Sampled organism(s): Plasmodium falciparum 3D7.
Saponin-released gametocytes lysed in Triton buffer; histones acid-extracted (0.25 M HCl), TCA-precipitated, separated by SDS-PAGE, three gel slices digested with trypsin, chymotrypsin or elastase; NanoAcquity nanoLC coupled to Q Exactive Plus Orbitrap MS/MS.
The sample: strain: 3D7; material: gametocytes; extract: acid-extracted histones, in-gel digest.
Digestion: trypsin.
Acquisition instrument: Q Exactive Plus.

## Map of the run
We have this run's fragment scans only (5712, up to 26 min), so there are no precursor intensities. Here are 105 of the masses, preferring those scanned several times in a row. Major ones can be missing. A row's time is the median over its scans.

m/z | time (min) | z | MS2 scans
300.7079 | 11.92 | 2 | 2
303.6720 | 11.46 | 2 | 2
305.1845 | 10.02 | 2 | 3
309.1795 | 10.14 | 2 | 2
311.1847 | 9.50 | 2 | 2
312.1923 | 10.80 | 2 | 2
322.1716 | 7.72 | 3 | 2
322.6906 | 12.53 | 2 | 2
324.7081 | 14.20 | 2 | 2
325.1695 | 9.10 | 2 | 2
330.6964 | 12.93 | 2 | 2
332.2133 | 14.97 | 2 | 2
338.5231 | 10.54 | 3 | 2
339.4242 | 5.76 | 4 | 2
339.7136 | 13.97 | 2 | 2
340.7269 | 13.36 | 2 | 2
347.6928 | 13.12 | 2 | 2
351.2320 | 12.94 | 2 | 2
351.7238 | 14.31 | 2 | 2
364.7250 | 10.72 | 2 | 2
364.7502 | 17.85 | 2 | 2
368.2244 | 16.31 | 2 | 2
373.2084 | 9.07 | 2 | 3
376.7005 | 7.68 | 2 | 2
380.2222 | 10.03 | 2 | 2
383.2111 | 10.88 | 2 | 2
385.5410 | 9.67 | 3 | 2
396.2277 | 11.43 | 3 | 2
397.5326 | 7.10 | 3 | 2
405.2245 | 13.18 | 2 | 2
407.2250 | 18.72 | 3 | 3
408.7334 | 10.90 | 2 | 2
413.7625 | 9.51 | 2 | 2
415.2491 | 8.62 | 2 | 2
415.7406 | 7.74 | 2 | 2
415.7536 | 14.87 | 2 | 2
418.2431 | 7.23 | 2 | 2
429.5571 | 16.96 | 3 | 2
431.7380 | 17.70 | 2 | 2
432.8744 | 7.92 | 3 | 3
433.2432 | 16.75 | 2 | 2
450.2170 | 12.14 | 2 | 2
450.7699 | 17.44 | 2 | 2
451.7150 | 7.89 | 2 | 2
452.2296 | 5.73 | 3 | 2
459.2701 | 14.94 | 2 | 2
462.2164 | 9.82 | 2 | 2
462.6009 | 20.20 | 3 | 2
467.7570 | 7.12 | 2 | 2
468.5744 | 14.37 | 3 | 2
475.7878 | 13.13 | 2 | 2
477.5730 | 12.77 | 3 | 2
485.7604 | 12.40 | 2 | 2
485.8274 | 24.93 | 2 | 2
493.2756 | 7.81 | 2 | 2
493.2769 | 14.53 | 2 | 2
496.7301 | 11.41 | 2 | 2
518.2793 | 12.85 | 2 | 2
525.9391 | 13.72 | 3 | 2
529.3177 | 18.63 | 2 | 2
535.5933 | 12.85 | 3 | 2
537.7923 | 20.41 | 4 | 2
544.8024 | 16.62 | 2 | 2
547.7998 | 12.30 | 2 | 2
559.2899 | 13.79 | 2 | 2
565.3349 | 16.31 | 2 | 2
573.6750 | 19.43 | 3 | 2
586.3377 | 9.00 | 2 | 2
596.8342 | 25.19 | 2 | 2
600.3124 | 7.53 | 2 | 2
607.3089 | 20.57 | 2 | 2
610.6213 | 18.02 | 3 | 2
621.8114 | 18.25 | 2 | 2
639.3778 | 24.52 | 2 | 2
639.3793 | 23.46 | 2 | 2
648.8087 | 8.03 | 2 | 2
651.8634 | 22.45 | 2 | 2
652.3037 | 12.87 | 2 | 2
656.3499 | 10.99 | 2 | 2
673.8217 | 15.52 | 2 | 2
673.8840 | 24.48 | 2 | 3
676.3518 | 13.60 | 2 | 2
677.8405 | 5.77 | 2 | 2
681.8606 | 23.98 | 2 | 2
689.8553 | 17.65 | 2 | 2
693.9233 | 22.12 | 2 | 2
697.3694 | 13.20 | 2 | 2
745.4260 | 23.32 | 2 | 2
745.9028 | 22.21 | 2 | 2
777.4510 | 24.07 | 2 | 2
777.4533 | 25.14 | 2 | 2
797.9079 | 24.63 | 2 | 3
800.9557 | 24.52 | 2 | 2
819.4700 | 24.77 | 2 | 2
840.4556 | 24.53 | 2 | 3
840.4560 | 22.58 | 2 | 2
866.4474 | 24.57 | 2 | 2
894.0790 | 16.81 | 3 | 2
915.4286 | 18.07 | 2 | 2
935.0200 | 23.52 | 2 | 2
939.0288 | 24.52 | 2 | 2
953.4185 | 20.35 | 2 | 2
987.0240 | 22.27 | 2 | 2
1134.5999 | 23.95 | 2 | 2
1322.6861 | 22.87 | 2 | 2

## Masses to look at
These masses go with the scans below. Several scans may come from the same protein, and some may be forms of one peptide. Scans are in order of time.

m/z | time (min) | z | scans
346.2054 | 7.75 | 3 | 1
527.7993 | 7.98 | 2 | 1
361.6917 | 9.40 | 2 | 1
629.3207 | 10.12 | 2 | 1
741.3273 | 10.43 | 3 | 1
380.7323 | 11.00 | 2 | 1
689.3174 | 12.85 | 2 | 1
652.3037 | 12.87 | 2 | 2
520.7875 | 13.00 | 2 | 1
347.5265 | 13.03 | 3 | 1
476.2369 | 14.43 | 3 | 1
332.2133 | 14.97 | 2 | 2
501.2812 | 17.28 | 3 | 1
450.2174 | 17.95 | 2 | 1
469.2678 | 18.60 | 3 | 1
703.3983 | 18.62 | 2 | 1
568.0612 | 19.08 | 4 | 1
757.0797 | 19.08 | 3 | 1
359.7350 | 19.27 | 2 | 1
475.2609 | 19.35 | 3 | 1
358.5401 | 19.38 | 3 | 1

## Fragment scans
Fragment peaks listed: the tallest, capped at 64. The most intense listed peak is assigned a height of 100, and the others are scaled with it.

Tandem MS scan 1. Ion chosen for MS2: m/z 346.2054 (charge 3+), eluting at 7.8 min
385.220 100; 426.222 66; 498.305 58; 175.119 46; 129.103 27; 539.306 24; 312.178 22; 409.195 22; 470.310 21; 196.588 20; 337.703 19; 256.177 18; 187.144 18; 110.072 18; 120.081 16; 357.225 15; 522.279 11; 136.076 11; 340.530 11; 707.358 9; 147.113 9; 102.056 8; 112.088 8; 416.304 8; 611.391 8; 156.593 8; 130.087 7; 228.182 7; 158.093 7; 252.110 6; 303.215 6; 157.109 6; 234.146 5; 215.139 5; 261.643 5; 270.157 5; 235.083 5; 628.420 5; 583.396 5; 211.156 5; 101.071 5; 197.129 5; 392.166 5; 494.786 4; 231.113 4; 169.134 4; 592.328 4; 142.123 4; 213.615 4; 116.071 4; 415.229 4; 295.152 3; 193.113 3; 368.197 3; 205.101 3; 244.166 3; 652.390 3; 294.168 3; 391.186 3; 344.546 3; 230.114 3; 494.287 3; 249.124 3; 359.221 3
Proposed sequence: RVEILNHR (prob. 0.99)
Protein: DUF155 domain-containing protein (PF3D7_0819500, C0H4W0)
Annotated peaks:
| m/z | ion |
|---|---|
| 175.119 | y_1 +R |
| 312.178 | y_2 +H |
| 156.593 | y_2++ |
| 426.222 | y_3 +N |
| 213.615 | y_3++ |
| 539.306 | y_4 +L |
| 270.157 | y_4++ |
| 652.390 | y_5 +I |
| 256.177 | b_2 +RV |
| 385.220 | b_3 +E |
| 193.113 | b_3++ |
| 498.305 | b_4 +I |
| 611.391 | b_5 +L |
| 157.109 | y_1-H2O |
| 158.093 | y_1-NH3 |
| 294.168 | y_2-H2O |
| 295.152 | y_2-NH3 |
| 409.195 | y_3-NH3 |
| 205.101 | y_3-NH3++ |
| 522.279 | y_4-NH3 |
| 261.643 | y_4-NH3++ |
| 368.197 | b_3-NH3 |
| 228.182 | a_2 |
| 357.225 | a_3 |
| 470.310 | a_4 |
| 583.396 | a_5 |
| 340.530 | precursor-NH3+++ |
| 252.110 | int(NH) |
| 102.056 | E immonium |
| 110.072 | H immonium |
| 112.088 | R-NH3 immonium |

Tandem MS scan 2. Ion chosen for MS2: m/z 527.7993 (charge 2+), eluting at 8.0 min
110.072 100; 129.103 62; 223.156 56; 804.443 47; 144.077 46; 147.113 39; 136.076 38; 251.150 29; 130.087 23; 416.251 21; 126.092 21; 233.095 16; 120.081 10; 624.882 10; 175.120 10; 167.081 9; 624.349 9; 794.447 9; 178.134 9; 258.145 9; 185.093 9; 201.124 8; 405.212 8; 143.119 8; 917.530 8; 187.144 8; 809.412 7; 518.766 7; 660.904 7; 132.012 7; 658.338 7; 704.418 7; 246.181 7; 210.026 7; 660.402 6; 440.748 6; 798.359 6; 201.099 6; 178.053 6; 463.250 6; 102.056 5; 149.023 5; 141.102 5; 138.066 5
Proposed sequence: HISDKDLVK (prob. 0.60)
Protein: Cytochrome c oxidase subunit ApiCOX18, putative (PF3D7_0523300, Q8I3N1), if the peptide is right
Annotated peaks:
| m/z | ion |
|---|---|
| 147.113 | y_1 +K |
| 246.181 | y_2 +V |
| 804.443 | y_7 |
| 917.530 | y_8 +I |
| 251.150 | b_2 +HI |
| 809.412 | b_7 |
| 405.212 | b_7++ |
| 129.103 | y_1-H2O |
| 130.087 | y_1-NH3 |
| 223.156 | a_2 |
| 201.124 | int(IS) |
| 110.072 | H immonium |

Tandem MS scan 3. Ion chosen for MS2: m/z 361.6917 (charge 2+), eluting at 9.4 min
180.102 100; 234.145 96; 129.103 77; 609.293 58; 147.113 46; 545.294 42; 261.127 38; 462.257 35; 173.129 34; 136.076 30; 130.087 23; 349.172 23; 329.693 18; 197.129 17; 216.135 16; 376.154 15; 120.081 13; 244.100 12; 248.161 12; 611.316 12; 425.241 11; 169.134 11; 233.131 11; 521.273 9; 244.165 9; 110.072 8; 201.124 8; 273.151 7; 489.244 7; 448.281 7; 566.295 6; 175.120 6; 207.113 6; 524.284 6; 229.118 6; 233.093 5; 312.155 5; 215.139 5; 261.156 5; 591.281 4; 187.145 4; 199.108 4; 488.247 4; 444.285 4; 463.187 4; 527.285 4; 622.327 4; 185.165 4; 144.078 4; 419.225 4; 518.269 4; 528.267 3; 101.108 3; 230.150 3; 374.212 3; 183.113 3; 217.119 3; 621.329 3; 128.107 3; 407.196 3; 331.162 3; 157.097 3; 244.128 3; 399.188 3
Proposed sequence: no reliable match

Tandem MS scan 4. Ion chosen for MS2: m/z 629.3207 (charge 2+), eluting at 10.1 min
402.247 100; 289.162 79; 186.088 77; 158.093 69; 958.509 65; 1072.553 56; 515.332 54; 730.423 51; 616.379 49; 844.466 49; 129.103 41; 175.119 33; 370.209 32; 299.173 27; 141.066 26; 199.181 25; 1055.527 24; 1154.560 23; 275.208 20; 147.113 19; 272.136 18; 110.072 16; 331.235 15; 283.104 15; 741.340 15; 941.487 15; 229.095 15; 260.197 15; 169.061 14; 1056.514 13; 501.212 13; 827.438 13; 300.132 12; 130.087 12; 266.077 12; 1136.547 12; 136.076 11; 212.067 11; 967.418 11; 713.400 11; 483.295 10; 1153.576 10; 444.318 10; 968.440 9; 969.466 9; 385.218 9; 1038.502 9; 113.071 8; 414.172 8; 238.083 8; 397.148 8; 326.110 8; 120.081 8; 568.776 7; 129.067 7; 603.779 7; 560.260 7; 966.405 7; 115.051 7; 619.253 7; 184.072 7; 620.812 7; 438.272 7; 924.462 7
Proposed sequence: NANNNNTIINR (prob. 0.99)
Protein: ATP synthase-associated protein, putative (PF3D7_1142800, Q8IHT7)
Annotated peaks:
| m/z | ion |
|---|---|
| 175.119 | y_1 +R |
| 289.162 | y_2 +N |
| 402.247 | y_3 +I |
| 515.332 | y_4 +I |
| 616.379 | y_5 +T |
| 730.423 | y_6 +N |
| 844.466 | y_7 +N |
| 958.509 | y_8 +N |
| 1072.553 | y_9 +N |
| 186.088 | b_2 +NA |
| 300.132 | b_3 +N |
| 414.172 | b_4 +N |
| 385.218 | y_3-NH3 |
| 713.400 | y_6-NH3 |
| 827.438 | y_7-NH3 |
| 941.487 | y_8-NH3 |
| 1055.527 | y_9-NH3 |
| 169.061 | b_2-NH3 |
| 283.104 | b_3-NH3 |
| 397.148 | b_4-NH3 |
| 158.093 | a_2 |
| 272.136 | a_3 |
| 620.812 | precursor-NH3++ |
| 229.095 | int(NN) |

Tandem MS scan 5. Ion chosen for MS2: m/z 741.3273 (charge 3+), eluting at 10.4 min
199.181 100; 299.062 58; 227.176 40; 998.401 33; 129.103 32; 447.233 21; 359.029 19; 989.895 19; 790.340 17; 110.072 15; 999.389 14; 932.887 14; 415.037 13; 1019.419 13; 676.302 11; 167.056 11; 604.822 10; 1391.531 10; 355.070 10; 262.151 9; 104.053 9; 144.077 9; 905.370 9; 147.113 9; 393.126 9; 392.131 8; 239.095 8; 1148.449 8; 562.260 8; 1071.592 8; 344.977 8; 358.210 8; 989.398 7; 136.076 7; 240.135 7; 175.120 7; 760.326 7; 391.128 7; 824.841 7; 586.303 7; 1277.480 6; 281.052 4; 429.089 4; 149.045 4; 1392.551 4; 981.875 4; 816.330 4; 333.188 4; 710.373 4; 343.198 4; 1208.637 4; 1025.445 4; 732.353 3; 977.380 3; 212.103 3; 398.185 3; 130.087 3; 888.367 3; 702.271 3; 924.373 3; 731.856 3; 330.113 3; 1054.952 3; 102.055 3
Proposed sequence: IIMSEEKNEENDNNDNASR (prob. 0.99)
Protein: Uncharacterized protein (PF3D7_1466800, Q8IKG9)
Annotated peaks:
| m/z | ion |
|---|---|
| 175.120 | y_1 +R |
| 262.151 | y_2 +S |
| 333.188 | y_3 +A |
| 447.233 | y_4 +N |
| 562.260 | y_5 +D |
| 676.302 | y_6 +N |
| 790.340 | y_7 +N |
| 905.370 | y_8 +D |
| 1019.419 | y_9 +N |
| 1148.449 | y_10 +E |
| 1277.480 | y_11 +E |
| 1391.531 | y_12 +N |
| 760.326 | y_13++ +K |
| 824.841 | y_14++ +E |
| 932.887 | y_16++ +SE |
| 998.401 | y_17++ +M |
| 1054.952 | y_18++ +I |
| 227.176 | b_2 +II |
| 358.210 | b_3 +M |
| 888.367 | b_15++ |
| 816.330 | y_14-NH3++ |
| 924.373 | y_16-NH3++ |
| 989.398 | y_17-H2O++ |
| 989.895 | y_17-NH3++ |
| 199.181 | a_2 |
| 102.055 | E immonium |
| 104.053 | M immonium |

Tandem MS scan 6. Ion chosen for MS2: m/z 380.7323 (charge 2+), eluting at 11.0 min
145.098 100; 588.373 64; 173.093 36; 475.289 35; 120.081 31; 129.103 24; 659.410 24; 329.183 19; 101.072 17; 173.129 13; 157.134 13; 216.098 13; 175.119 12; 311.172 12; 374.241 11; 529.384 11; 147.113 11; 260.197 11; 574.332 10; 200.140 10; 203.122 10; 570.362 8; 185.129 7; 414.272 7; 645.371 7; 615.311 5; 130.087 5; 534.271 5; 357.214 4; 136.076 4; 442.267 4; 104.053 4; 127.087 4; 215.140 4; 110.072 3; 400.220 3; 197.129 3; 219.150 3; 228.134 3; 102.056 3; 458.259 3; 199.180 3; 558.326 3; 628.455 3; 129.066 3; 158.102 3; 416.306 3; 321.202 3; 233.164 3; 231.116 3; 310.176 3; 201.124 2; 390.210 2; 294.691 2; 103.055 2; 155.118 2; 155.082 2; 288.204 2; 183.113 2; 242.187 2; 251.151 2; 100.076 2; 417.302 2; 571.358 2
Proposed sequence: TALTNIK (prob. 0.95)
Protein: ATP synthase-associated protein, putative (PF3D7_0620100, C6KT41)
Annotated peaks:
| m/z | ion |
|---|---|
| 147.113 | y_1 +K |
| 260.197 | y_2 +I |
| 374.241 | y_3 +N |
| 475.289 | y_4 +T |
| 588.373 | y_5 +L |
| 294.691 | y_5++ |
| 659.410 | y_6 +A |
| 173.093 | b_2 +TA |
| 129.103 | y_1-H2O |
| 130.087 | y_1-NH3 |
| 242.187 | y_2-H2O |
| 357.214 | y_3-NH3 |
| 458.259 | y_4-NH3 |
| 570.362 | y_5-H2O |
| 321.202 | y_6-H2O++ |
| 155.082 | b_2-H2O |
| 145.098 | a_2 |
| 157.134 | int(AL-CO) |
| 185.129 | int(AL) |
| 197.129 | int(LT-H2O) |
| 200.140 | int(NI-CO) |
| 215.140 | int(LT) |
| 216.098 | int(TN) |
| 228.134 | int(NI) |
| 311.172 | int(LTN-H2O) |
| 329.183 | int(LTN) |
| 400.220 | int(ALTN) |
| 442.267 | int(LTNI) |

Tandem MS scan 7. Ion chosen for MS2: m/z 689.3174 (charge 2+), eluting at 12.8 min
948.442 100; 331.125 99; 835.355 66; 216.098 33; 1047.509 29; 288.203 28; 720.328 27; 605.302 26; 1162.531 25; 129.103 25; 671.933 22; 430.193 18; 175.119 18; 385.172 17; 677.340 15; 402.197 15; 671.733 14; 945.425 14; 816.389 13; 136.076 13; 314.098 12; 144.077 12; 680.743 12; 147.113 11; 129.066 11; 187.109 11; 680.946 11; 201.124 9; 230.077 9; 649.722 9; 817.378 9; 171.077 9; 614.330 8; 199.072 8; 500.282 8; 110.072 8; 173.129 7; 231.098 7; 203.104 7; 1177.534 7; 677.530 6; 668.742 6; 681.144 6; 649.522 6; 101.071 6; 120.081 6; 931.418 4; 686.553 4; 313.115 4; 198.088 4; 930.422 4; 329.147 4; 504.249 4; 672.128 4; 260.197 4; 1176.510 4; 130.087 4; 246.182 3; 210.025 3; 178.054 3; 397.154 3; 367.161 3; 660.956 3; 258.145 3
Proposed sequence: TNDVLDDTNTNR (prob. 0.99)
Protein: Zinc finger protein, putative (PF3D7_1220000, Q8I5L2)
Annotated peaks:
| m/z | ion |
|---|---|
| 175.119 | y_1 +R |
| 504.249 | y_4 +NTN |
| 605.302 | y_5 +T |
| 720.328 | y_6 +D |
| 835.355 | y_7 +D |
| 948.442 | y_8 +L |
| 1047.509 | y_9 +V |
| 1162.531 | y_10 +D |
| 216.098 | b_2 +TN |
| 331.125 | b_3 +D |
| 430.193 | b_4 +V |
| 930.422 | y_8-H2O |
| 931.418 | y_8-NH3 |
| 198.088 | b_2-H2O |
| 199.072 | b_2-NH3 |
| 313.115 | b_3-H2O |
| 314.098 | b_3-NH3 |
| 402.197 | a_4 |
| 230.077 | int(ND) |
| 329.147 | int(NDV) |

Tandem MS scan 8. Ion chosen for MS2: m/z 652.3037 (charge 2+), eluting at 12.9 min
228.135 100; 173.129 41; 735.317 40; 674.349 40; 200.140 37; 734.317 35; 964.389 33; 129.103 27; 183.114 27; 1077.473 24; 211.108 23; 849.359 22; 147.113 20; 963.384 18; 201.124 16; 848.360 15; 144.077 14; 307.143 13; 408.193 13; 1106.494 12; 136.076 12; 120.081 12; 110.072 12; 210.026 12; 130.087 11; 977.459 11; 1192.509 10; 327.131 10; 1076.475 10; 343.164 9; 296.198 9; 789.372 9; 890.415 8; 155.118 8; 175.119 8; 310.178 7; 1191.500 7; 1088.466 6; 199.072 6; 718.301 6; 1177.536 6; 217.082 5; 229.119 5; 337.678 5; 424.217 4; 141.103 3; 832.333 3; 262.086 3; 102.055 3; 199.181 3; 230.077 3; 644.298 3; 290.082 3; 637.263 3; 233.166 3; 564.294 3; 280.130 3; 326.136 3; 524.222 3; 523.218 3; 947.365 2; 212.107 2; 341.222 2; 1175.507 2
Proposed sequence: INIDNPNDTC(cam)K (prob. 0.99)
Protein: ATP synthase-associated protein, putative (PF3D7_1142800, Q8IHT7)
Annotated peaks:
| m/z | ion |
|---|---|
| 147.113 | y_1 +K |
| 307.143 | y_2 +C(cam) |
| 408.193 | y_3 +T |
| 523.218 | y_4 +D |
| 637.263 | y_5 +N |
| 734.317 | y_6 +P |
| 848.360 | y_7 +N |
| 963.384 | y_8 +D |
| 1076.475 | y_9 +I |
| 228.135 | b_2 +IN |
| 341.222 | b_3 +I |
| 129.103 | y_1-H2O |
| 130.087 | y_1-NH3 |
| 211.108 | b_2-NH3 |
| 200.140 | a_2 |
| 327.131 | int(DNP) |
| 343.164 | int(NID) |

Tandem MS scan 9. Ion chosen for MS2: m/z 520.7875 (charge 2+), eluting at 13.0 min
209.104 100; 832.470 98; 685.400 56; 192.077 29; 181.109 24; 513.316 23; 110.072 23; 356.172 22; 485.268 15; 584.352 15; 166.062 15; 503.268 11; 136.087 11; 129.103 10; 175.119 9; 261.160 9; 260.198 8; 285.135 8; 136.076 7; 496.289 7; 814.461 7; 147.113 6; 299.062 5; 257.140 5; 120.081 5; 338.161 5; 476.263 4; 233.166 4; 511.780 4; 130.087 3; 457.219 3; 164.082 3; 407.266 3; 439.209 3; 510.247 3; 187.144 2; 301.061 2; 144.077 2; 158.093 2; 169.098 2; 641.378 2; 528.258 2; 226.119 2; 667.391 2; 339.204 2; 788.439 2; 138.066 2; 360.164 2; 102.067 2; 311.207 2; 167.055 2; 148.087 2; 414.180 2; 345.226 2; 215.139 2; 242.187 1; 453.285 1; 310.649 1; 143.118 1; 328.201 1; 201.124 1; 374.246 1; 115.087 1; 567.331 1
Proposed sequence: AHFTAPAGLR (prob. 0.99)
Protein: 60S ribosomal protein L26, putative (PF3D7_0312800, O77364)
Annotated peaks:
| m/z | ion |
|---|---|
| 175.119 | y_1 +R |
| 345.226 | y_3 +GL |
| 513.316 | y_5 +PA |
| 584.352 | y_6 +A |
| 685.400 | y_7 +T |
| 832.470 | y_8 +F |
| 485.268 | y_9++ +H |
| 209.104 | b_2 +AH |
| 356.172 | b_3 +F |
| 457.219 | b_4 +T |
| 528.258 | b_5 +A |
| 158.093 | y_1-NH3 |
| 328.201 | y_3-NH3 |
| 496.289 | y_5-NH3 |
| 567.331 | y_6-NH3 |
| 667.391 | y_7-H2O |
| 814.461 | y_8-H2O |
| 476.263 | y_9-H2O++ |
| 338.161 | b_3-H2O |
| 439.209 | b_4-H2O |
| 510.247 | b_5-H2O |
| 181.109 | a_2 |
| 511.780 | precursor-H2O++ |
| 169.098 | int(AP) |
| 226.119 | int(PAG) |
| 257.140 | int(HF-CO) |
| 285.135 | int(HF) |
| 339.204 | int(PAGL) |
| 110.072 | H immonium |
| 120.081 | F immonium |

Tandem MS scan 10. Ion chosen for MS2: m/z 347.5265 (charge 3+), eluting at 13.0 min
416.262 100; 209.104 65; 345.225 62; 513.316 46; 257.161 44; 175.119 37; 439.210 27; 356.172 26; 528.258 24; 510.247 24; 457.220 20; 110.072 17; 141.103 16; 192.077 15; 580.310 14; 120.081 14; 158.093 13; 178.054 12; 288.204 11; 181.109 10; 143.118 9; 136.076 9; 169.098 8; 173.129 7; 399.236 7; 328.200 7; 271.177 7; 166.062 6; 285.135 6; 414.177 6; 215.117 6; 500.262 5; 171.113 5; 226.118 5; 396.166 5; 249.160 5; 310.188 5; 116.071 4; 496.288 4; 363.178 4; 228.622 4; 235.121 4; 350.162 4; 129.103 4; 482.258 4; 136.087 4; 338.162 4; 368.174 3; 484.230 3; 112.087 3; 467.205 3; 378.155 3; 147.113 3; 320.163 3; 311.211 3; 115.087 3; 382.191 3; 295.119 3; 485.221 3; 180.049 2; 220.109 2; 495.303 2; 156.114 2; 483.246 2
Same neutral mass as scan 9, in a different charge state and at about the same time. The peaks in common include that scan's b_2, b_3, b_4, b_5, y_1, y_3 and y_5.
Proposed sequence: AHFTAPAGLR (prob. 0.99)
Protein: 60S ribosomal protein L26, putative (PF3D7_0312800, O77364)
Annotated peaks:
| m/z | ion |
|---|---|
| 175.119 | y_1 +R |
| 288.204 | y_2 +L |
| 345.225 | y_3 +G |
| 416.262 | y_4 +A |
| 513.316 | y_5 +P |
| 257.161 | y_5++ |
| 209.104 | b_2 +AH |
| 356.172 | b_3 +F |
| 457.220 | b_4 +T |
| 528.258 | b_5 +A |
| 158.093 | y_1-NH3 |
| 271.177 | y_2-NH3 |
| 328.200 | y_3-NH3 |
| 399.236 | y_4-NH3 |
| 496.288 | y_5-NH3 |
| 338.162 | b_3-H2O |
| 439.210 | b_4-H2O |
| 220.109 | b_4-H2O++ |
| 510.247 | b_5-H2O |
| 181.109 | a_2 |
| 500.262 | a_5 |
| 141.103 | int(AP-CO) |
| 143.118 | int(GL-CO) |
| 169.098 | int(AP) |
| 171.113 | int(GL) |
| 226.118 | int(PAG) |
| 285.135 | int(HF) |
| 320.163 | int(FTA) |
| 110.072 | H immonium |
| 112.087 | R-NH3 immonium |
| 120.081 | F immonium |

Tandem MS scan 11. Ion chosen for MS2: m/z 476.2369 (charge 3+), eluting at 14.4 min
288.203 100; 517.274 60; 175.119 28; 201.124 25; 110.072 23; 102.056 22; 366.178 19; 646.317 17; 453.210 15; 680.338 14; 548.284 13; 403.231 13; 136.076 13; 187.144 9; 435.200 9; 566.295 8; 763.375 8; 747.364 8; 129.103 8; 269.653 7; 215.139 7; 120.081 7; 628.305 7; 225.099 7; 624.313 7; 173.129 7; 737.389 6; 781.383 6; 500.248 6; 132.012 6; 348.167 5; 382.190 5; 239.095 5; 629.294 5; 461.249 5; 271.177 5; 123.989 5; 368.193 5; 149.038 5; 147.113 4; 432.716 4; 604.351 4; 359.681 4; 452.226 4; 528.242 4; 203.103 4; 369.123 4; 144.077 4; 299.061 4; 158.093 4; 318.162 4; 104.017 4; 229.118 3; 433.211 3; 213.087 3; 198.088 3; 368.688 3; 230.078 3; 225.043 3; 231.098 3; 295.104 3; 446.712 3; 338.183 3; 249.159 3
Proposed sequence: DLHSLNTENDIR (prob. 0.99)
Protein: ATP synthase-associated protein, putative (PF3D7_1142800, Q8IHT7)
Annotated peaks:
| m/z | ion |
|---|---|
| 175.119 | y_1 +R |
| 288.203 | y_2 +I |
| 403.231 | y_3 +D |
| 517.274 | y_4 +N |
| 646.317 | y_5 +E |
| 747.364 | y_6 +T |
| 229.118 | b_2 +DL |
| 366.178 | b_3 +H |
| 453.210 | b_4 +S |
| 566.295 | b_5 +L |
| 680.338 | b_6 +N |
| 781.383 | b_7 +T |
| 158.093 | y_1-NH3 |
| 271.177 | y_2-NH3 |
| 500.248 | y_4-NH3 |
| 628.305 | y_5-H2O |
| 629.294 | y_5-NH3 |
| 348.167 | b_3-H2O |
| 435.200 | b_4-H2O |
| 548.284 | b_5-H2O |
| 763.375 | b_7-H2O |
| 382.190 | b_7-H2O++ |
| 446.712 | b_8-H2O++ |
| 201.124 | a_2 |
| 338.183 | a_3 |
| 203.103 | int(TE-CO) |
| 213.087 | int(TE-H2O) |
| 225.099 | int(HS) |
| 230.078 | int(ND) |
| 231.098 | int(TE) |
| 452.226 | int(HSLN) |
| 102.056 | E immonium |
| 110.072 | H immonium |

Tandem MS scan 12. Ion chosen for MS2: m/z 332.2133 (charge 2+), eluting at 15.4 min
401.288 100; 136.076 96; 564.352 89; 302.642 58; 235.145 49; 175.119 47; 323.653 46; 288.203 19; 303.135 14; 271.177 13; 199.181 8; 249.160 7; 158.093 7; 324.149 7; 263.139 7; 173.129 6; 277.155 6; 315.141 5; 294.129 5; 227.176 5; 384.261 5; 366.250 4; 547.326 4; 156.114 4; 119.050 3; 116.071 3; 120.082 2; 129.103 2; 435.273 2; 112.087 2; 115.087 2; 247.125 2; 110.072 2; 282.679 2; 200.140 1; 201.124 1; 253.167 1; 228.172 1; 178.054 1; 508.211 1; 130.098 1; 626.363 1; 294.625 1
Proposed sequence: unassigned

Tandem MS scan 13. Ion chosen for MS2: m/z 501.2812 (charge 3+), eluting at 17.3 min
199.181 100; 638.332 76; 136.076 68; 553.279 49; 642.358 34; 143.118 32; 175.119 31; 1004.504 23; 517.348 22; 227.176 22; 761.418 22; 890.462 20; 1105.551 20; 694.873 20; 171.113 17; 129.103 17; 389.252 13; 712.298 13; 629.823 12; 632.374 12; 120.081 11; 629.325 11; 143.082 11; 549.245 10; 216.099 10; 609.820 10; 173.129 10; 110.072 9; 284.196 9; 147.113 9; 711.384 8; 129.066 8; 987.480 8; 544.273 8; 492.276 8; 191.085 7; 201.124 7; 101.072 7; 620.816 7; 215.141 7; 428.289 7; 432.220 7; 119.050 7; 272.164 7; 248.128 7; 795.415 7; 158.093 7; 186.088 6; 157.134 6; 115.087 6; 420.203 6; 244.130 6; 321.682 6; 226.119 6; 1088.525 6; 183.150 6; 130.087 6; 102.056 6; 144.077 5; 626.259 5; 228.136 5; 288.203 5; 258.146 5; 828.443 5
Proposed sequence: LLGLTNEEDKTIR (prob. 0.99)
Protein: Peroxiredoxin (PF3D7_1027300, Q8IJD0)
Annotated peaks:
| m/z | ion |
|---|---|
| 175.119 | y_1 +R |
| 288.203 | y_2 +I |
| 389.252 | y_3 +T |
| 517.348 | y_4 +K |
| 632.374 | y_5 +D |
| 761.418 | y_6 +E |
| 890.462 | y_7 +E |
| 1004.504 | y_8 +N |
| 1105.551 | y_9 +T |
| 553.279 | y_9++ |
| 609.820 | y_10++ +L |
| 638.332 | y_11++ +G |
| 694.873 | y_12++ +L |
| 227.176 | b_2 +LL |
| 284.196 | b_3 +G |
| 158.093 | y_1-NH3 |
| 987.480 | y_8-NH3 |
| 1088.525 | y_9-NH3 |
| 544.273 | y_9-H2O++ |
| 629.325 | y_11-H2O++ |
| 629.823 | y_11-NH3++ |
| 199.181 | a_2 |
| 143.118 | int(LG-CO) |
| 171.113 | int(LG) |
| 215.141 | int(LT) |
| 216.099 | int(TN) |
| 244.130 | int(DK) |
| 102.056 | E immonium |

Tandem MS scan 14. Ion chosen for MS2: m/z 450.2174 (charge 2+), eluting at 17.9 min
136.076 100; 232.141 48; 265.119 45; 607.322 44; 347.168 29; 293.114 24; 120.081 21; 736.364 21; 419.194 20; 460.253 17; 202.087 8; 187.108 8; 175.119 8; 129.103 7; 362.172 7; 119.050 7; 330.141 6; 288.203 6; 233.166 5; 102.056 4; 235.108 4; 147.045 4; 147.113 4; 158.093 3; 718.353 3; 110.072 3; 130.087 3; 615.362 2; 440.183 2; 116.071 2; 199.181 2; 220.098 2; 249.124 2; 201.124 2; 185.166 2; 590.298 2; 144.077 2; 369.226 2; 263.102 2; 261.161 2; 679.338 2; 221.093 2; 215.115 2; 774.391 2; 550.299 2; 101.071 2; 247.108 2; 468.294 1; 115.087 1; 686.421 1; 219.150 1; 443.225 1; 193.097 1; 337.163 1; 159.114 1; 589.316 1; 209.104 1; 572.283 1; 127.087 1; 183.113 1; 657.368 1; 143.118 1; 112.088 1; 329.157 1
Proposed sequence: YGEFDLR (prob. 0.85)
Protein: Sodium/hydrogen exchanger (PF3D7_1303500, Q8IET0)
Annotated peaks:
| m/z | ion |
|---|---|
| 175.119 | y_1 +R |
| 288.203 | y_2 +L |
| 550.299 | y_4 +FD |
| 679.338 | y_5 +E |
| 736.364 | y_6 +G |
| 221.093 | b_2 +YG |
| 158.093 | y_1-NH3 |
| 718.353 | y_6-H2O |
| 193.097 | a_2 |
| 102.056 | E immonium |
| 112.088 | R-NH3 immonium |
| 120.081 | F immonium |
| 136.076 | Y immonium |

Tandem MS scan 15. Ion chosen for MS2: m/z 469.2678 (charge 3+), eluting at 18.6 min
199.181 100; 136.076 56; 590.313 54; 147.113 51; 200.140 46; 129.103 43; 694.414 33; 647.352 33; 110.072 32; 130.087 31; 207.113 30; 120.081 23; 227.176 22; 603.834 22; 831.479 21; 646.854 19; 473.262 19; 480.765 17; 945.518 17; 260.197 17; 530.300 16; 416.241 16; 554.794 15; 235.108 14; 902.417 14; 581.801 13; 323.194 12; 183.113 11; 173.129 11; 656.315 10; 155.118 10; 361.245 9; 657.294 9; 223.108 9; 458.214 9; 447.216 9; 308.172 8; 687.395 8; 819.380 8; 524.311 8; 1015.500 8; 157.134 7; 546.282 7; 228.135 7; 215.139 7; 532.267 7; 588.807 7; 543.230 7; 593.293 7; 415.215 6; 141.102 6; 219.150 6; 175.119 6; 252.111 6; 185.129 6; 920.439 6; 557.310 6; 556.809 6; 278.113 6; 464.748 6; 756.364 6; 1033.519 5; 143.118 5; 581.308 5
Proposed sequence: LLAYNHGLYTLK (prob. 0.99)
Protein: ATP synthase-associated protein, putative (PF3D7_1142800, Q8IHT7)
Annotated peaks:
| m/z | ion |
|---|---|
| 147.113 | y_1 +K |
| 260.197 | y_2 +L |
| 361.245 | y_3 +T |
| 524.311 | y_4 +Y |
| 694.414 | y_6 +GL |
| 831.479 | y_7 +H |
| 416.241 | y_7++ |
| 945.518 | y_8 +N |
| 473.262 | y_8++ |
| 554.794 | y_9++ +Y |
| 590.313 | y_10++ +A |
| 646.854 | y_11++ +L |
| 227.176 | b_2 +LL |
| 129.103 | y_1-H2O |
| 130.087 | y_1-NH3 |
| 464.748 | y_8-NH3++ |
| 546.282 | y_9-NH3++ |
| 581.308 | y_10-H2O++ |
| 581.801 | y_10-NH3++ |
| 557.310 | b_5-H2O |
| 199.181 | a_2 |
| 157.134 | int(LA-CO) |
| 185.129 | int(LA) |
| 207.113 | int(AY-CO) |
| 215.139 | int(TL) |
| 235.108 | int(AY) |
| 252.111 | int(NH) |
| 278.113 | int(YN) |
| 308.172 | int(HGL) |
| 110.072 | H immonium |
| 136.076 | Y immonium |

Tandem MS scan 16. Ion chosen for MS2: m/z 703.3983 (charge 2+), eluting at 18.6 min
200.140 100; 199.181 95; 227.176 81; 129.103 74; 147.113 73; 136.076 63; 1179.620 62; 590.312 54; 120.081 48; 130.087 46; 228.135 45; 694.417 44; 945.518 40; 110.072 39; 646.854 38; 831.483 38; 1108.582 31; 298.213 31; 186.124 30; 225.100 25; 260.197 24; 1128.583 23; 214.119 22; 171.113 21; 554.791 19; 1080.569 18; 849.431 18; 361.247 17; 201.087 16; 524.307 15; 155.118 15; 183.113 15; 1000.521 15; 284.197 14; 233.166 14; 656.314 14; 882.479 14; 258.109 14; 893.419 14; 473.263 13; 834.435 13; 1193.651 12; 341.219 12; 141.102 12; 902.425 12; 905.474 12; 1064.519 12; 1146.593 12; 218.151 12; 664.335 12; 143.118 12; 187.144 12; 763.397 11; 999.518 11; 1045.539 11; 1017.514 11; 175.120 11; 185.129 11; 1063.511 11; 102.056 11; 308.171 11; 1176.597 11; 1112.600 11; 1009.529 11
The same neutral mass as scan 15, in a different charge state and at about the same time. Recurring here: that scan's y_4, y_6, y_7, y_8, y_8++, y_9++, y_10++ and y_11++.
Proposed sequence: LLAYNHGLYTLK (prob. 0.99)
Protein: ATP synthase-associated protein, putative (PF3D7_1142800, Q8IHT7)
Annotated peaks:
| m/z | ion |
|---|---|
| 147.113 | y_1 +K |
| 260.197 | y_2 +L |
| 361.247 | y_3 +T |
| 524.307 | y_4 +Y |
| 694.417 | y_6 +GL |
| 831.483 | y_7 +H |
| 945.518 | y_8 +N |
| 473.263 | y_8++ |
| 1108.582 | y_9 +Y |
| 554.791 | y_9++ |
| 1179.620 | y_10 +A |
| 590.312 | y_10++ |
| 646.854 | y_11++ +L |
| 227.176 | b_2 +LL |
| 298.213 | b_3 +A |
| 882.479 | b_8 |
| 1045.539 | b_9 +Y |
| 1146.593 | b_10 +T |
| 129.103 | y_1-H2O |
| 130.087 | y_1-NH3 |
| 1128.583 | b_10-H2O |
| 199.181 | a_2 |
| 143.118 | int(GL-CO) |
| 171.113 | int(GL) |
| 185.129 | int(LA) |
| 308.171 | int(HGL) |
| 110.072 | H immonium |
| 136.076 | Y immonium |

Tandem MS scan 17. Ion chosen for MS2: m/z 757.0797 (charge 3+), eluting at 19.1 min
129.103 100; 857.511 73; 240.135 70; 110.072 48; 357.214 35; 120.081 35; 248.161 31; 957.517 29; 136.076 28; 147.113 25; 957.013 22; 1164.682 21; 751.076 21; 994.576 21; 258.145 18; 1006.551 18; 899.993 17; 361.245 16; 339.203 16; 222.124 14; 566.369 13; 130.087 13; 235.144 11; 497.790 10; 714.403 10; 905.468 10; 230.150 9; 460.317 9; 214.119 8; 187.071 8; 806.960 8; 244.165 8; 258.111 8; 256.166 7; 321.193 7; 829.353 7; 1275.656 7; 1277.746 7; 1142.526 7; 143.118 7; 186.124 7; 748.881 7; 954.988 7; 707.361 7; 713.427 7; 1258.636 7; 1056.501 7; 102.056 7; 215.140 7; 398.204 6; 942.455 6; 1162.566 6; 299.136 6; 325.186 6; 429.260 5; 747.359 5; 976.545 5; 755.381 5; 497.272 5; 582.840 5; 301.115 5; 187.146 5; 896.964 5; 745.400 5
Proposed sequence: EKVNGESTFIGIHPSNVVLTK (prob. 0.99)
Protein: 60S ribosomal protein L26, putative (PF3D7_0312800, O77364)
Annotated peaks:
| m/z | ion |
|---|---|
| 147.113 | y_1 +K |
| 248.161 | y_2 +T |
| 361.245 | y_3 +L |
| 460.317 | y_4 +V |
| 857.511 | y_8 |
| 429.260 | y_8++ |
| 994.576 | y_9 +H |
| 497.790 | y_9++ |
| 1164.682 | y_11 +GI |
| 582.840 | y_11++ |
| 1277.746 | y_12 +I |
| 806.960 | y_15++ +STF |
| 899.993 | y_17++ +GE |
| 957.013 | y_18++ +N |
| 1006.551 | y_19++ +V |
| 258.145 | b_2 +EK |
| 357.214 | b_3 +V |
| 1162.566 | b_11 |
| 1275.656 | b_12 +I |
| 755.381 | b_14++ +HP |
| 905.468 | b_17++ +SNV |
| 954.988 | b_18++ +V |
| 129.103 | y_1-H2O |
| 130.087 | y_1-NH3 |
| 976.545 | y_9-H2O |
| 240.135 | b_2-H2O |
| 339.203 | b_3-H2O |
| 1258.636 | b_12-NH3 |
| 896.964 | b_17-NH3++ |
| 102.056 | a_1 |
| 230.150 | a_2 |
| 751.076 | precursor-H2O+++ |
| 186.124 | int(VN-CO) |
| 187.071 | int(GE) |
| 187.146 | int(LT-CO) |
| 214.119 | int(VN) |
| 215.140 | int(LT) |
| 299.136 | int(PSN) |
| 301.115 | int(NGE) |
| 398.204 | int(PSNV) |
| 497.272 | int(PSNVV) |
| 110.072 | H immonium |
| 120.081 | F immonium |
| 957.517 | y_18++ 13C |

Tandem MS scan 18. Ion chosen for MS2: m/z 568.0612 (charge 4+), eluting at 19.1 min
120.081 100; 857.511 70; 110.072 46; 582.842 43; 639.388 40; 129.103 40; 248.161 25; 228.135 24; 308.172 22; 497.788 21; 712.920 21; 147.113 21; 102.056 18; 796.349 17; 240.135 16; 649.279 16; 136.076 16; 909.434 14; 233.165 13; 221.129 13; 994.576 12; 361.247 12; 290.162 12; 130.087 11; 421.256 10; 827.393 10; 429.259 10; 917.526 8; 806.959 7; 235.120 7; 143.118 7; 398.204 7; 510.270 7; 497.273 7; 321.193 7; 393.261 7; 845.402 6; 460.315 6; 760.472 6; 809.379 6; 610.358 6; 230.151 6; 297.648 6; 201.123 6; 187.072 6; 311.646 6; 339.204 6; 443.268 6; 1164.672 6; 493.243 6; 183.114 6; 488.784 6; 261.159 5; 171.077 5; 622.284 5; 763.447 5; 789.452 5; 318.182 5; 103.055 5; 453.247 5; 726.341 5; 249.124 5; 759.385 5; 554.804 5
Same neutral mass as scan 17, at another charge and at about the same time. The peaks in common include that scan's y_4, y_8, y_8++, y_9, y_9++, y_11, y_11++ and y_15++.
Proposed sequence: EKVNGESTFIGIHPSNVVLTK (prob. 0.99)
Protein: 60S ribosomal protein L26, putative (PF3D7_0312800, O77364)
Annotated peaks:
| m/z | ion |
|---|---|
| 147.113 | y_1 +K |
| 248.161 | y_2 +T |
| 361.247 | y_3 +L |
| 460.315 | y_4 +V |
| 857.511 | y_8 |
| 429.259 | y_8++ |
| 994.576 | y_9 +H |
| 497.788 | y_9++ |
| 1164.672 | y_11 +GI |
| 582.842 | y_11++ |
| 639.388 | y_12++ +I |
| 712.920 | y_13++ +F |
| 763.447 | y_14++ +T |
| 806.959 | y_15++ +S |
| 845.402 | b_8 |
| 129.103 | y_1-H2O |
| 130.087 | y_1-NH3 |
| 488.784 | y_9-H2O++ |
| 240.135 | b_2-H2O |
| 339.204 | b_3-H2O |
| 453.247 | b_4-H2O |
| 510.270 | b_5-H2O |
| 726.341 | b_7-H2O |
| 827.393 | b_8-H2O |
| 102.056 | a_1 |
| 230.151 | a_2 |
| 187.072 | int(GE) |
| 221.129 | int(TF-CO) |
| 233.165 | int(FI-CO) |
| 235.120 | int(HP) |
| 249.124 | int(TF) |
| 261.159 | int(FI) |
| 308.172 | int(GIH) |
| 318.182 | int(FIG) |
| 398.204 | int(PSNV) |
| 421.256 | int(IGIH) |
| 497.273 | int(PSNVV) |
| 610.358 | int(PSNVVL) |
| 110.072 | H immonium |
| 120.081 | F immonium |

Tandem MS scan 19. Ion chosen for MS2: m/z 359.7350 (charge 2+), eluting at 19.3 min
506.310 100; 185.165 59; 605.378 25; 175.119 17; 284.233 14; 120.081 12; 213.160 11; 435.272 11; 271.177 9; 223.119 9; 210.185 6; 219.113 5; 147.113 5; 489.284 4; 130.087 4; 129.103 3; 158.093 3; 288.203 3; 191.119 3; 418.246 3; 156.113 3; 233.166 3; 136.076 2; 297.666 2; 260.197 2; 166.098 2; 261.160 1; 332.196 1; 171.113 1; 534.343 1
Proposed sequence: no peptide assigned

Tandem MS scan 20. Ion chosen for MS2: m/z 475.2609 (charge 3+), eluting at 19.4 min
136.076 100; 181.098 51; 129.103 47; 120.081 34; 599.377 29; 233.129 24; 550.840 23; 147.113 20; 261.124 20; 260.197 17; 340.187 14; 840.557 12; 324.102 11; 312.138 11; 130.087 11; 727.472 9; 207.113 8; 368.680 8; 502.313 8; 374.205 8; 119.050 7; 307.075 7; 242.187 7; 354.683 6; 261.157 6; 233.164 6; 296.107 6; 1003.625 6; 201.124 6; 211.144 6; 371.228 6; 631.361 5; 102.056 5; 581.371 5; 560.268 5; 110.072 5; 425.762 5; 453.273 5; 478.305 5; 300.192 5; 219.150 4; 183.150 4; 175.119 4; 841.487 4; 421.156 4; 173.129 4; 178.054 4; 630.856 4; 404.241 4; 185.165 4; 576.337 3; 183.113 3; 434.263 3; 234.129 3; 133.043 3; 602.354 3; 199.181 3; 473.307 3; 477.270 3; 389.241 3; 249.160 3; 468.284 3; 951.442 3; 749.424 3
Proposed sequence: YC(cam)PYLKPLEIK (prob. 0.99)
Protein: Uncharacterized protein (PF3D7_1326000, A0A5K1K9E9)
Annotated peaks:
| m/z | ion |
|---|---|
| 147.113 | y_1 +K |
| 260.197 | y_2 +I |
| 389.241 | y_3 +E |
| 599.377 | y_5 +PL |
| 300.192 | y_5++ |
| 727.472 | y_6 +K |
| 840.557 | y_7 +L |
| 1003.625 | y_8 +Y |
| 502.313 | y_8++ |
| 550.840 | y_9++ +P |
| 630.856 | y_10++ +C(cam) |
| 324.102 | b_2 +YC(cam) |
| 421.156 | b_3 +P |
| 129.103 | y_1-H2O |
| 130.087 | y_1-NH3 |
| 242.187 | y_2-H2O |
| 371.228 | y_3-H2O |
| 581.371 | y_5-H2O |
| 296.107 | a_2 |
| 183.150 | int(PL-CO) |
| 211.144 | int(PL) |
| 233.129 | int(PY-CO) |
| 261.124 | int(PY) |
| 340.187 | int(PLE) |
| 453.273 | int(PLEI) |
| 468.284 | int(KPLE) |
| 102.056 | E immonium |
| 133.043 | C(cam) immonium |
| 136.076 | Y immonium |
| 631.361 | y_10++ 13C |

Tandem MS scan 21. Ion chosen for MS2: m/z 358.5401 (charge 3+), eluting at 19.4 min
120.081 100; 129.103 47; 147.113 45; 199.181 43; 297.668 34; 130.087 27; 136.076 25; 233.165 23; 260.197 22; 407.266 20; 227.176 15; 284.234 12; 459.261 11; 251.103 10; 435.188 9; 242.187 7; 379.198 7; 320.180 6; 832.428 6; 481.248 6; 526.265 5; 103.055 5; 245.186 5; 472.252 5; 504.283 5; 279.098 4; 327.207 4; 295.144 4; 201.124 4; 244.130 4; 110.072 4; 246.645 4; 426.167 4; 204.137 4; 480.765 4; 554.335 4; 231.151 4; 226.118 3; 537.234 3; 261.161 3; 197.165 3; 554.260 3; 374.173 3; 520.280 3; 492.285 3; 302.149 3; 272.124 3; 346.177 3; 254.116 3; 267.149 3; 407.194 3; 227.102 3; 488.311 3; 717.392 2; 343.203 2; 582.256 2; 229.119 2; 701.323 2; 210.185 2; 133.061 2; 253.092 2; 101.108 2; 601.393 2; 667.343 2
Proposed sequence: IKDYFFIK (prob. 0.99)
Protein: ATP synthase-associated protein, putative (PF3D7_0620100, C6KT41)
Annotated peaks:
| m/z | ion |
|---|---|
| 147.113 | y_1 +K |
| 260.197 | y_2 +I |
| 407.266 | y_3 +F |
| 204.137 | y_3++ |
| 554.335 | y_4 +F |
| 717.392 | y_5 +Y |
| 832.428 | y_6 +D |
| 480.765 | y_7++ +K |
| 242.187 | b_2 +IK |
| 520.280 | b_4 +DY |
| 667.343 | b_5 +F |
| 129.103 | y_1-H2O |
| 130.087 | y_1-NH3 |
| 472.252 | y_7-NH3++ |
| 492.285 | a_4 |
| 233.165 | int(FI-CO) |
| 244.130 | int(KD) |
| 251.103 | int(DY-CO) |
| 261.161 | int(FI) |
| 267.149 | int(FF-CO) |
| 279.098 | int(DY) |
| 295.144 | int(FF) |
| 407.194 | int(KDY) |
| 426.167 | int(DYF) |
| 554.260 | int(KDYF) |
| 101.108 | K immonium |
| 120.081 | F immonium |
| 136.076 | Y immonium |

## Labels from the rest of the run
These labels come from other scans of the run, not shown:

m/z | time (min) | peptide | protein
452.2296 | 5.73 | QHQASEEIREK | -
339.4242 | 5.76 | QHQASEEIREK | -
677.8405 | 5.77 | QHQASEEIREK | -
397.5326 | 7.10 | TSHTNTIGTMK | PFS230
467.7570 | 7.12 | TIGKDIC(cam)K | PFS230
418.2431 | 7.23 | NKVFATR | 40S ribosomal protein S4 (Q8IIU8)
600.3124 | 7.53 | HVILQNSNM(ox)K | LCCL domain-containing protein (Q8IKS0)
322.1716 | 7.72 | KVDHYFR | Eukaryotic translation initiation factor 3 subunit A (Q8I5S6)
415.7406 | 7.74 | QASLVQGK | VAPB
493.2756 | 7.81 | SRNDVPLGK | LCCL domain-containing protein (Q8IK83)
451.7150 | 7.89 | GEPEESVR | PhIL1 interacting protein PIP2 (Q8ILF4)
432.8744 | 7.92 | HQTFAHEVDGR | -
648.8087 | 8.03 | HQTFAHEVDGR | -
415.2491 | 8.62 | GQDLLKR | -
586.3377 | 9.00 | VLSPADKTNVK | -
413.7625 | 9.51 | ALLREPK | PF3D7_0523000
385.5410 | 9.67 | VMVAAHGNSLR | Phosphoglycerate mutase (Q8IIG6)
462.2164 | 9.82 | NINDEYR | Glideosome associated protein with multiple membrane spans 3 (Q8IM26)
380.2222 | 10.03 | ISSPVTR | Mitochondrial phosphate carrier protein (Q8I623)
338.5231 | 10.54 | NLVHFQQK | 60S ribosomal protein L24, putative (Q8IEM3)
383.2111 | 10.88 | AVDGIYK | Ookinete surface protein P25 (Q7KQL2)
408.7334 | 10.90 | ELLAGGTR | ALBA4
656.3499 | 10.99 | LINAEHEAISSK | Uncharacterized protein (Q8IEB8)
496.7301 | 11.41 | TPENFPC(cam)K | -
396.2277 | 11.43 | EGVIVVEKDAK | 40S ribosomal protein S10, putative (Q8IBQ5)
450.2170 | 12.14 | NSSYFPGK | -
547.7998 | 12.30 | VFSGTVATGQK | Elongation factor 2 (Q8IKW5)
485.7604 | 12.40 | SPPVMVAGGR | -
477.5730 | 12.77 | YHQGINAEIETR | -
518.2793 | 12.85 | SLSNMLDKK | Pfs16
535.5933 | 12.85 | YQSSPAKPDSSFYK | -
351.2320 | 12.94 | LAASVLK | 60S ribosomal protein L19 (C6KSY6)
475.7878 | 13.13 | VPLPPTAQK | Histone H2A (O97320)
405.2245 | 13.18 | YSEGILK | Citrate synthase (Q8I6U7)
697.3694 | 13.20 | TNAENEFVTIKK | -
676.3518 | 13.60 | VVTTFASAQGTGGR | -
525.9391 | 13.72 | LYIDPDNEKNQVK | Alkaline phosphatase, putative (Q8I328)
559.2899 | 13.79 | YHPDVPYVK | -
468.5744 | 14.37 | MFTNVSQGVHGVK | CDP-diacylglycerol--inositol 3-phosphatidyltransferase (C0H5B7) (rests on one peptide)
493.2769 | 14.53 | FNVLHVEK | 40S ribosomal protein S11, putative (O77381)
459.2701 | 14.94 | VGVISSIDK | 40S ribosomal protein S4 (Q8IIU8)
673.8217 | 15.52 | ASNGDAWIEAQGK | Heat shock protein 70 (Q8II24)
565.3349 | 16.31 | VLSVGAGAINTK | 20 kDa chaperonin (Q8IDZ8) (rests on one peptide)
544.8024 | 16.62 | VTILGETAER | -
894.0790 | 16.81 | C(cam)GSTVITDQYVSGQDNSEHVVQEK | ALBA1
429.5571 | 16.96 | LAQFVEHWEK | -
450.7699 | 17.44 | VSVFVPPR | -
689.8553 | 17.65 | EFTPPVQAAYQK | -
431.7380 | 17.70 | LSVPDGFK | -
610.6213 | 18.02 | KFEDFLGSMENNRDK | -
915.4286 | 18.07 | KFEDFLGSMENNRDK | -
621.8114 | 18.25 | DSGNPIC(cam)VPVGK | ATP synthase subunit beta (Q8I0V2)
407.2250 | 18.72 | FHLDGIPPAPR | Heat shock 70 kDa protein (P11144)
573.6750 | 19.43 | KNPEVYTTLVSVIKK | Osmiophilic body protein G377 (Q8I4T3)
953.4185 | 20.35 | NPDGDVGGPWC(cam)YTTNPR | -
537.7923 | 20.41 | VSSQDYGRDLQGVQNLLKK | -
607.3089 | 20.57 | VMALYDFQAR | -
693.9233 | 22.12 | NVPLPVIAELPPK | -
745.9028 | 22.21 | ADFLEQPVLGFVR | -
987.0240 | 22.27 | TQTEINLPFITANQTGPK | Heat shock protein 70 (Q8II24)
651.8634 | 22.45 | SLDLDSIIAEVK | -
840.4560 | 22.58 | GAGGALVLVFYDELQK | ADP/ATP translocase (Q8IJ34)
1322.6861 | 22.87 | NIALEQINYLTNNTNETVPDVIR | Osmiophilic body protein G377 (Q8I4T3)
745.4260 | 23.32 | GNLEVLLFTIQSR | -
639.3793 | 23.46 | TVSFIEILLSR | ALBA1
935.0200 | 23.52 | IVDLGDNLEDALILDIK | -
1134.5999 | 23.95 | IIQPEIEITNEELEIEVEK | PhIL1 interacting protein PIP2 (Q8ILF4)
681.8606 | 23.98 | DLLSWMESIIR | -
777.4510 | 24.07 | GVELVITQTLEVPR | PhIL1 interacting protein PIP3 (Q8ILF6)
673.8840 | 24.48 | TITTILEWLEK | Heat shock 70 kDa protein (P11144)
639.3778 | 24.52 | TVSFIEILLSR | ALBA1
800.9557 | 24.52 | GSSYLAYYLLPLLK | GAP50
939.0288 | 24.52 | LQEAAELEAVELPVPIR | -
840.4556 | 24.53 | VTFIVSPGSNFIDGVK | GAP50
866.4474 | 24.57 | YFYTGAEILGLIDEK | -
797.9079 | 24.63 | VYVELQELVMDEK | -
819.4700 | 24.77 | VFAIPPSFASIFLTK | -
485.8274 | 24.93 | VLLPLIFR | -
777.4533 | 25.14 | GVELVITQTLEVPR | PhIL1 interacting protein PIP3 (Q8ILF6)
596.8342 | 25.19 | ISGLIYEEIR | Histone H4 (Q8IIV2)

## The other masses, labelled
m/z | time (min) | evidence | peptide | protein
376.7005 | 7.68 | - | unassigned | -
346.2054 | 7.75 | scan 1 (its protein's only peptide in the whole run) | RVEILNHR | DUF155 domain-containing protein (C0H4W0) (rests on one peptide)
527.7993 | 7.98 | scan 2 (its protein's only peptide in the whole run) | HISDKDLVK (uncertain) | Cytochrome c oxidase subunit ApiCOX18, putative (Q8I3N1), if the peptide is right (rests on one peptide)
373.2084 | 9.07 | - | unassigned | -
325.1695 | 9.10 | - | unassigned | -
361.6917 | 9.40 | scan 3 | unassigned | -
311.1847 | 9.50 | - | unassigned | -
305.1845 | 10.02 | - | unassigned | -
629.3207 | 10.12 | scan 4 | NANNNNTIINR | ATP synthase-associated protein, putative (Q8IHT7)
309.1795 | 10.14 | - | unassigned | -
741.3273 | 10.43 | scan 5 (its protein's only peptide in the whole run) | IIMSEEKNEENDNNDNASR | Uncharacterized protein (Q8IKG9) (rests on one peptide)
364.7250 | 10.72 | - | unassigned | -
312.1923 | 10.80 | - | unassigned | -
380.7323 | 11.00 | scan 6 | TALTNIK | ATP synthase-associated protein, putative (C6KT41)
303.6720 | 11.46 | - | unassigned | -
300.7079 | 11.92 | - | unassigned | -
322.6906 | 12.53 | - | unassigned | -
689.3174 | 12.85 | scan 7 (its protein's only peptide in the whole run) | TNDVLDDTNTNR | Zinc finger protein, putative (Q8I5L2) (rests on one peptide)
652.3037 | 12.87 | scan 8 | INIDNPNDTC(cam)K | ATP synthase-associated protein, putative (Q8IHT7)
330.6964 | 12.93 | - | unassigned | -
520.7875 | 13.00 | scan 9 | AHFTAPAGLR | 60S ribosomal protein L26, putative (O77364)
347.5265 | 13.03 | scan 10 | AHFTAPAGLR | 60S ribosomal protein L26, putative (O77364)
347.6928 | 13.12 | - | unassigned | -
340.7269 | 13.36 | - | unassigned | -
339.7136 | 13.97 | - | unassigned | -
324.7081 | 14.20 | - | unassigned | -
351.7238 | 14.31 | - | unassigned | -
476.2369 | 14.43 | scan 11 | DLHSLNTENDIR | ATP synthase-associated protein, putative (Q8IHT7)
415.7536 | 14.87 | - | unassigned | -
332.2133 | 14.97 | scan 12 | unassigned | -
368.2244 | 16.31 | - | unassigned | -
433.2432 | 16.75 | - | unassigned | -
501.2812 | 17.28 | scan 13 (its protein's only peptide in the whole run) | LLGLTNEEDKTIR | Peroxiredoxin (Q8IJD0) (rests on one peptide)
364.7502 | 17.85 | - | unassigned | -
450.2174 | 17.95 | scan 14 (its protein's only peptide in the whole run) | YGEFDLR | Sodium/hydrogen exchanger (Q8IET0) (rests on one peptide)
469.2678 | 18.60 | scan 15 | LLAYNHGLYTLK | ATP synthase-associated protein, putative (Q8IHT7)
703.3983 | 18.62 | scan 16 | LLAYNHGLYTLK | ATP synthase-associated protein, putative (Q8IHT7)
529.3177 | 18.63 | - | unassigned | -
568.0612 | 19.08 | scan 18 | EKVNGESTFIGIHPSNVVLTK | 60S ribosomal protein L26, putative (O77364)
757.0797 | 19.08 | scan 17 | EKVNGESTFIGIHPSNVVLTK | 60S ribosomal protein L26, putative (O77364)
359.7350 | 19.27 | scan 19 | unassigned | -
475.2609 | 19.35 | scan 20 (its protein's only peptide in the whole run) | YC(cam)PYLKPLEIK | Uncharacterized protein (A0A5K1K9E9) (rests on one peptide)
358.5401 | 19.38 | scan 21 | IKDYFFIK | ATP synthase-associated protein, putative (C6KT41)
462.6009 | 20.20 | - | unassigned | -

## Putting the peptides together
- Scans 4, 8, 11, 15 and 16: 4 peptides of ATP synthase-associated protein, putative (PF3D7_1142800, Q8IHT7). These scans cover residues 173-207 and 217-227 of its 297 residues.
- Scans 6 and 21: 2 peptides of ATP synthase-associated protein, putative (PF3D7_0620100, C6KT41). These scans cover residues 88-94 and 99-106 of its 130 residues.
- Scans 9, 10, 17 and 18: 2 peptides of 60S ribosomal protein L26, putative (PF3D7_0312800, O77364). These scans cover residues 17-26 and 87-107 of its 126 residues.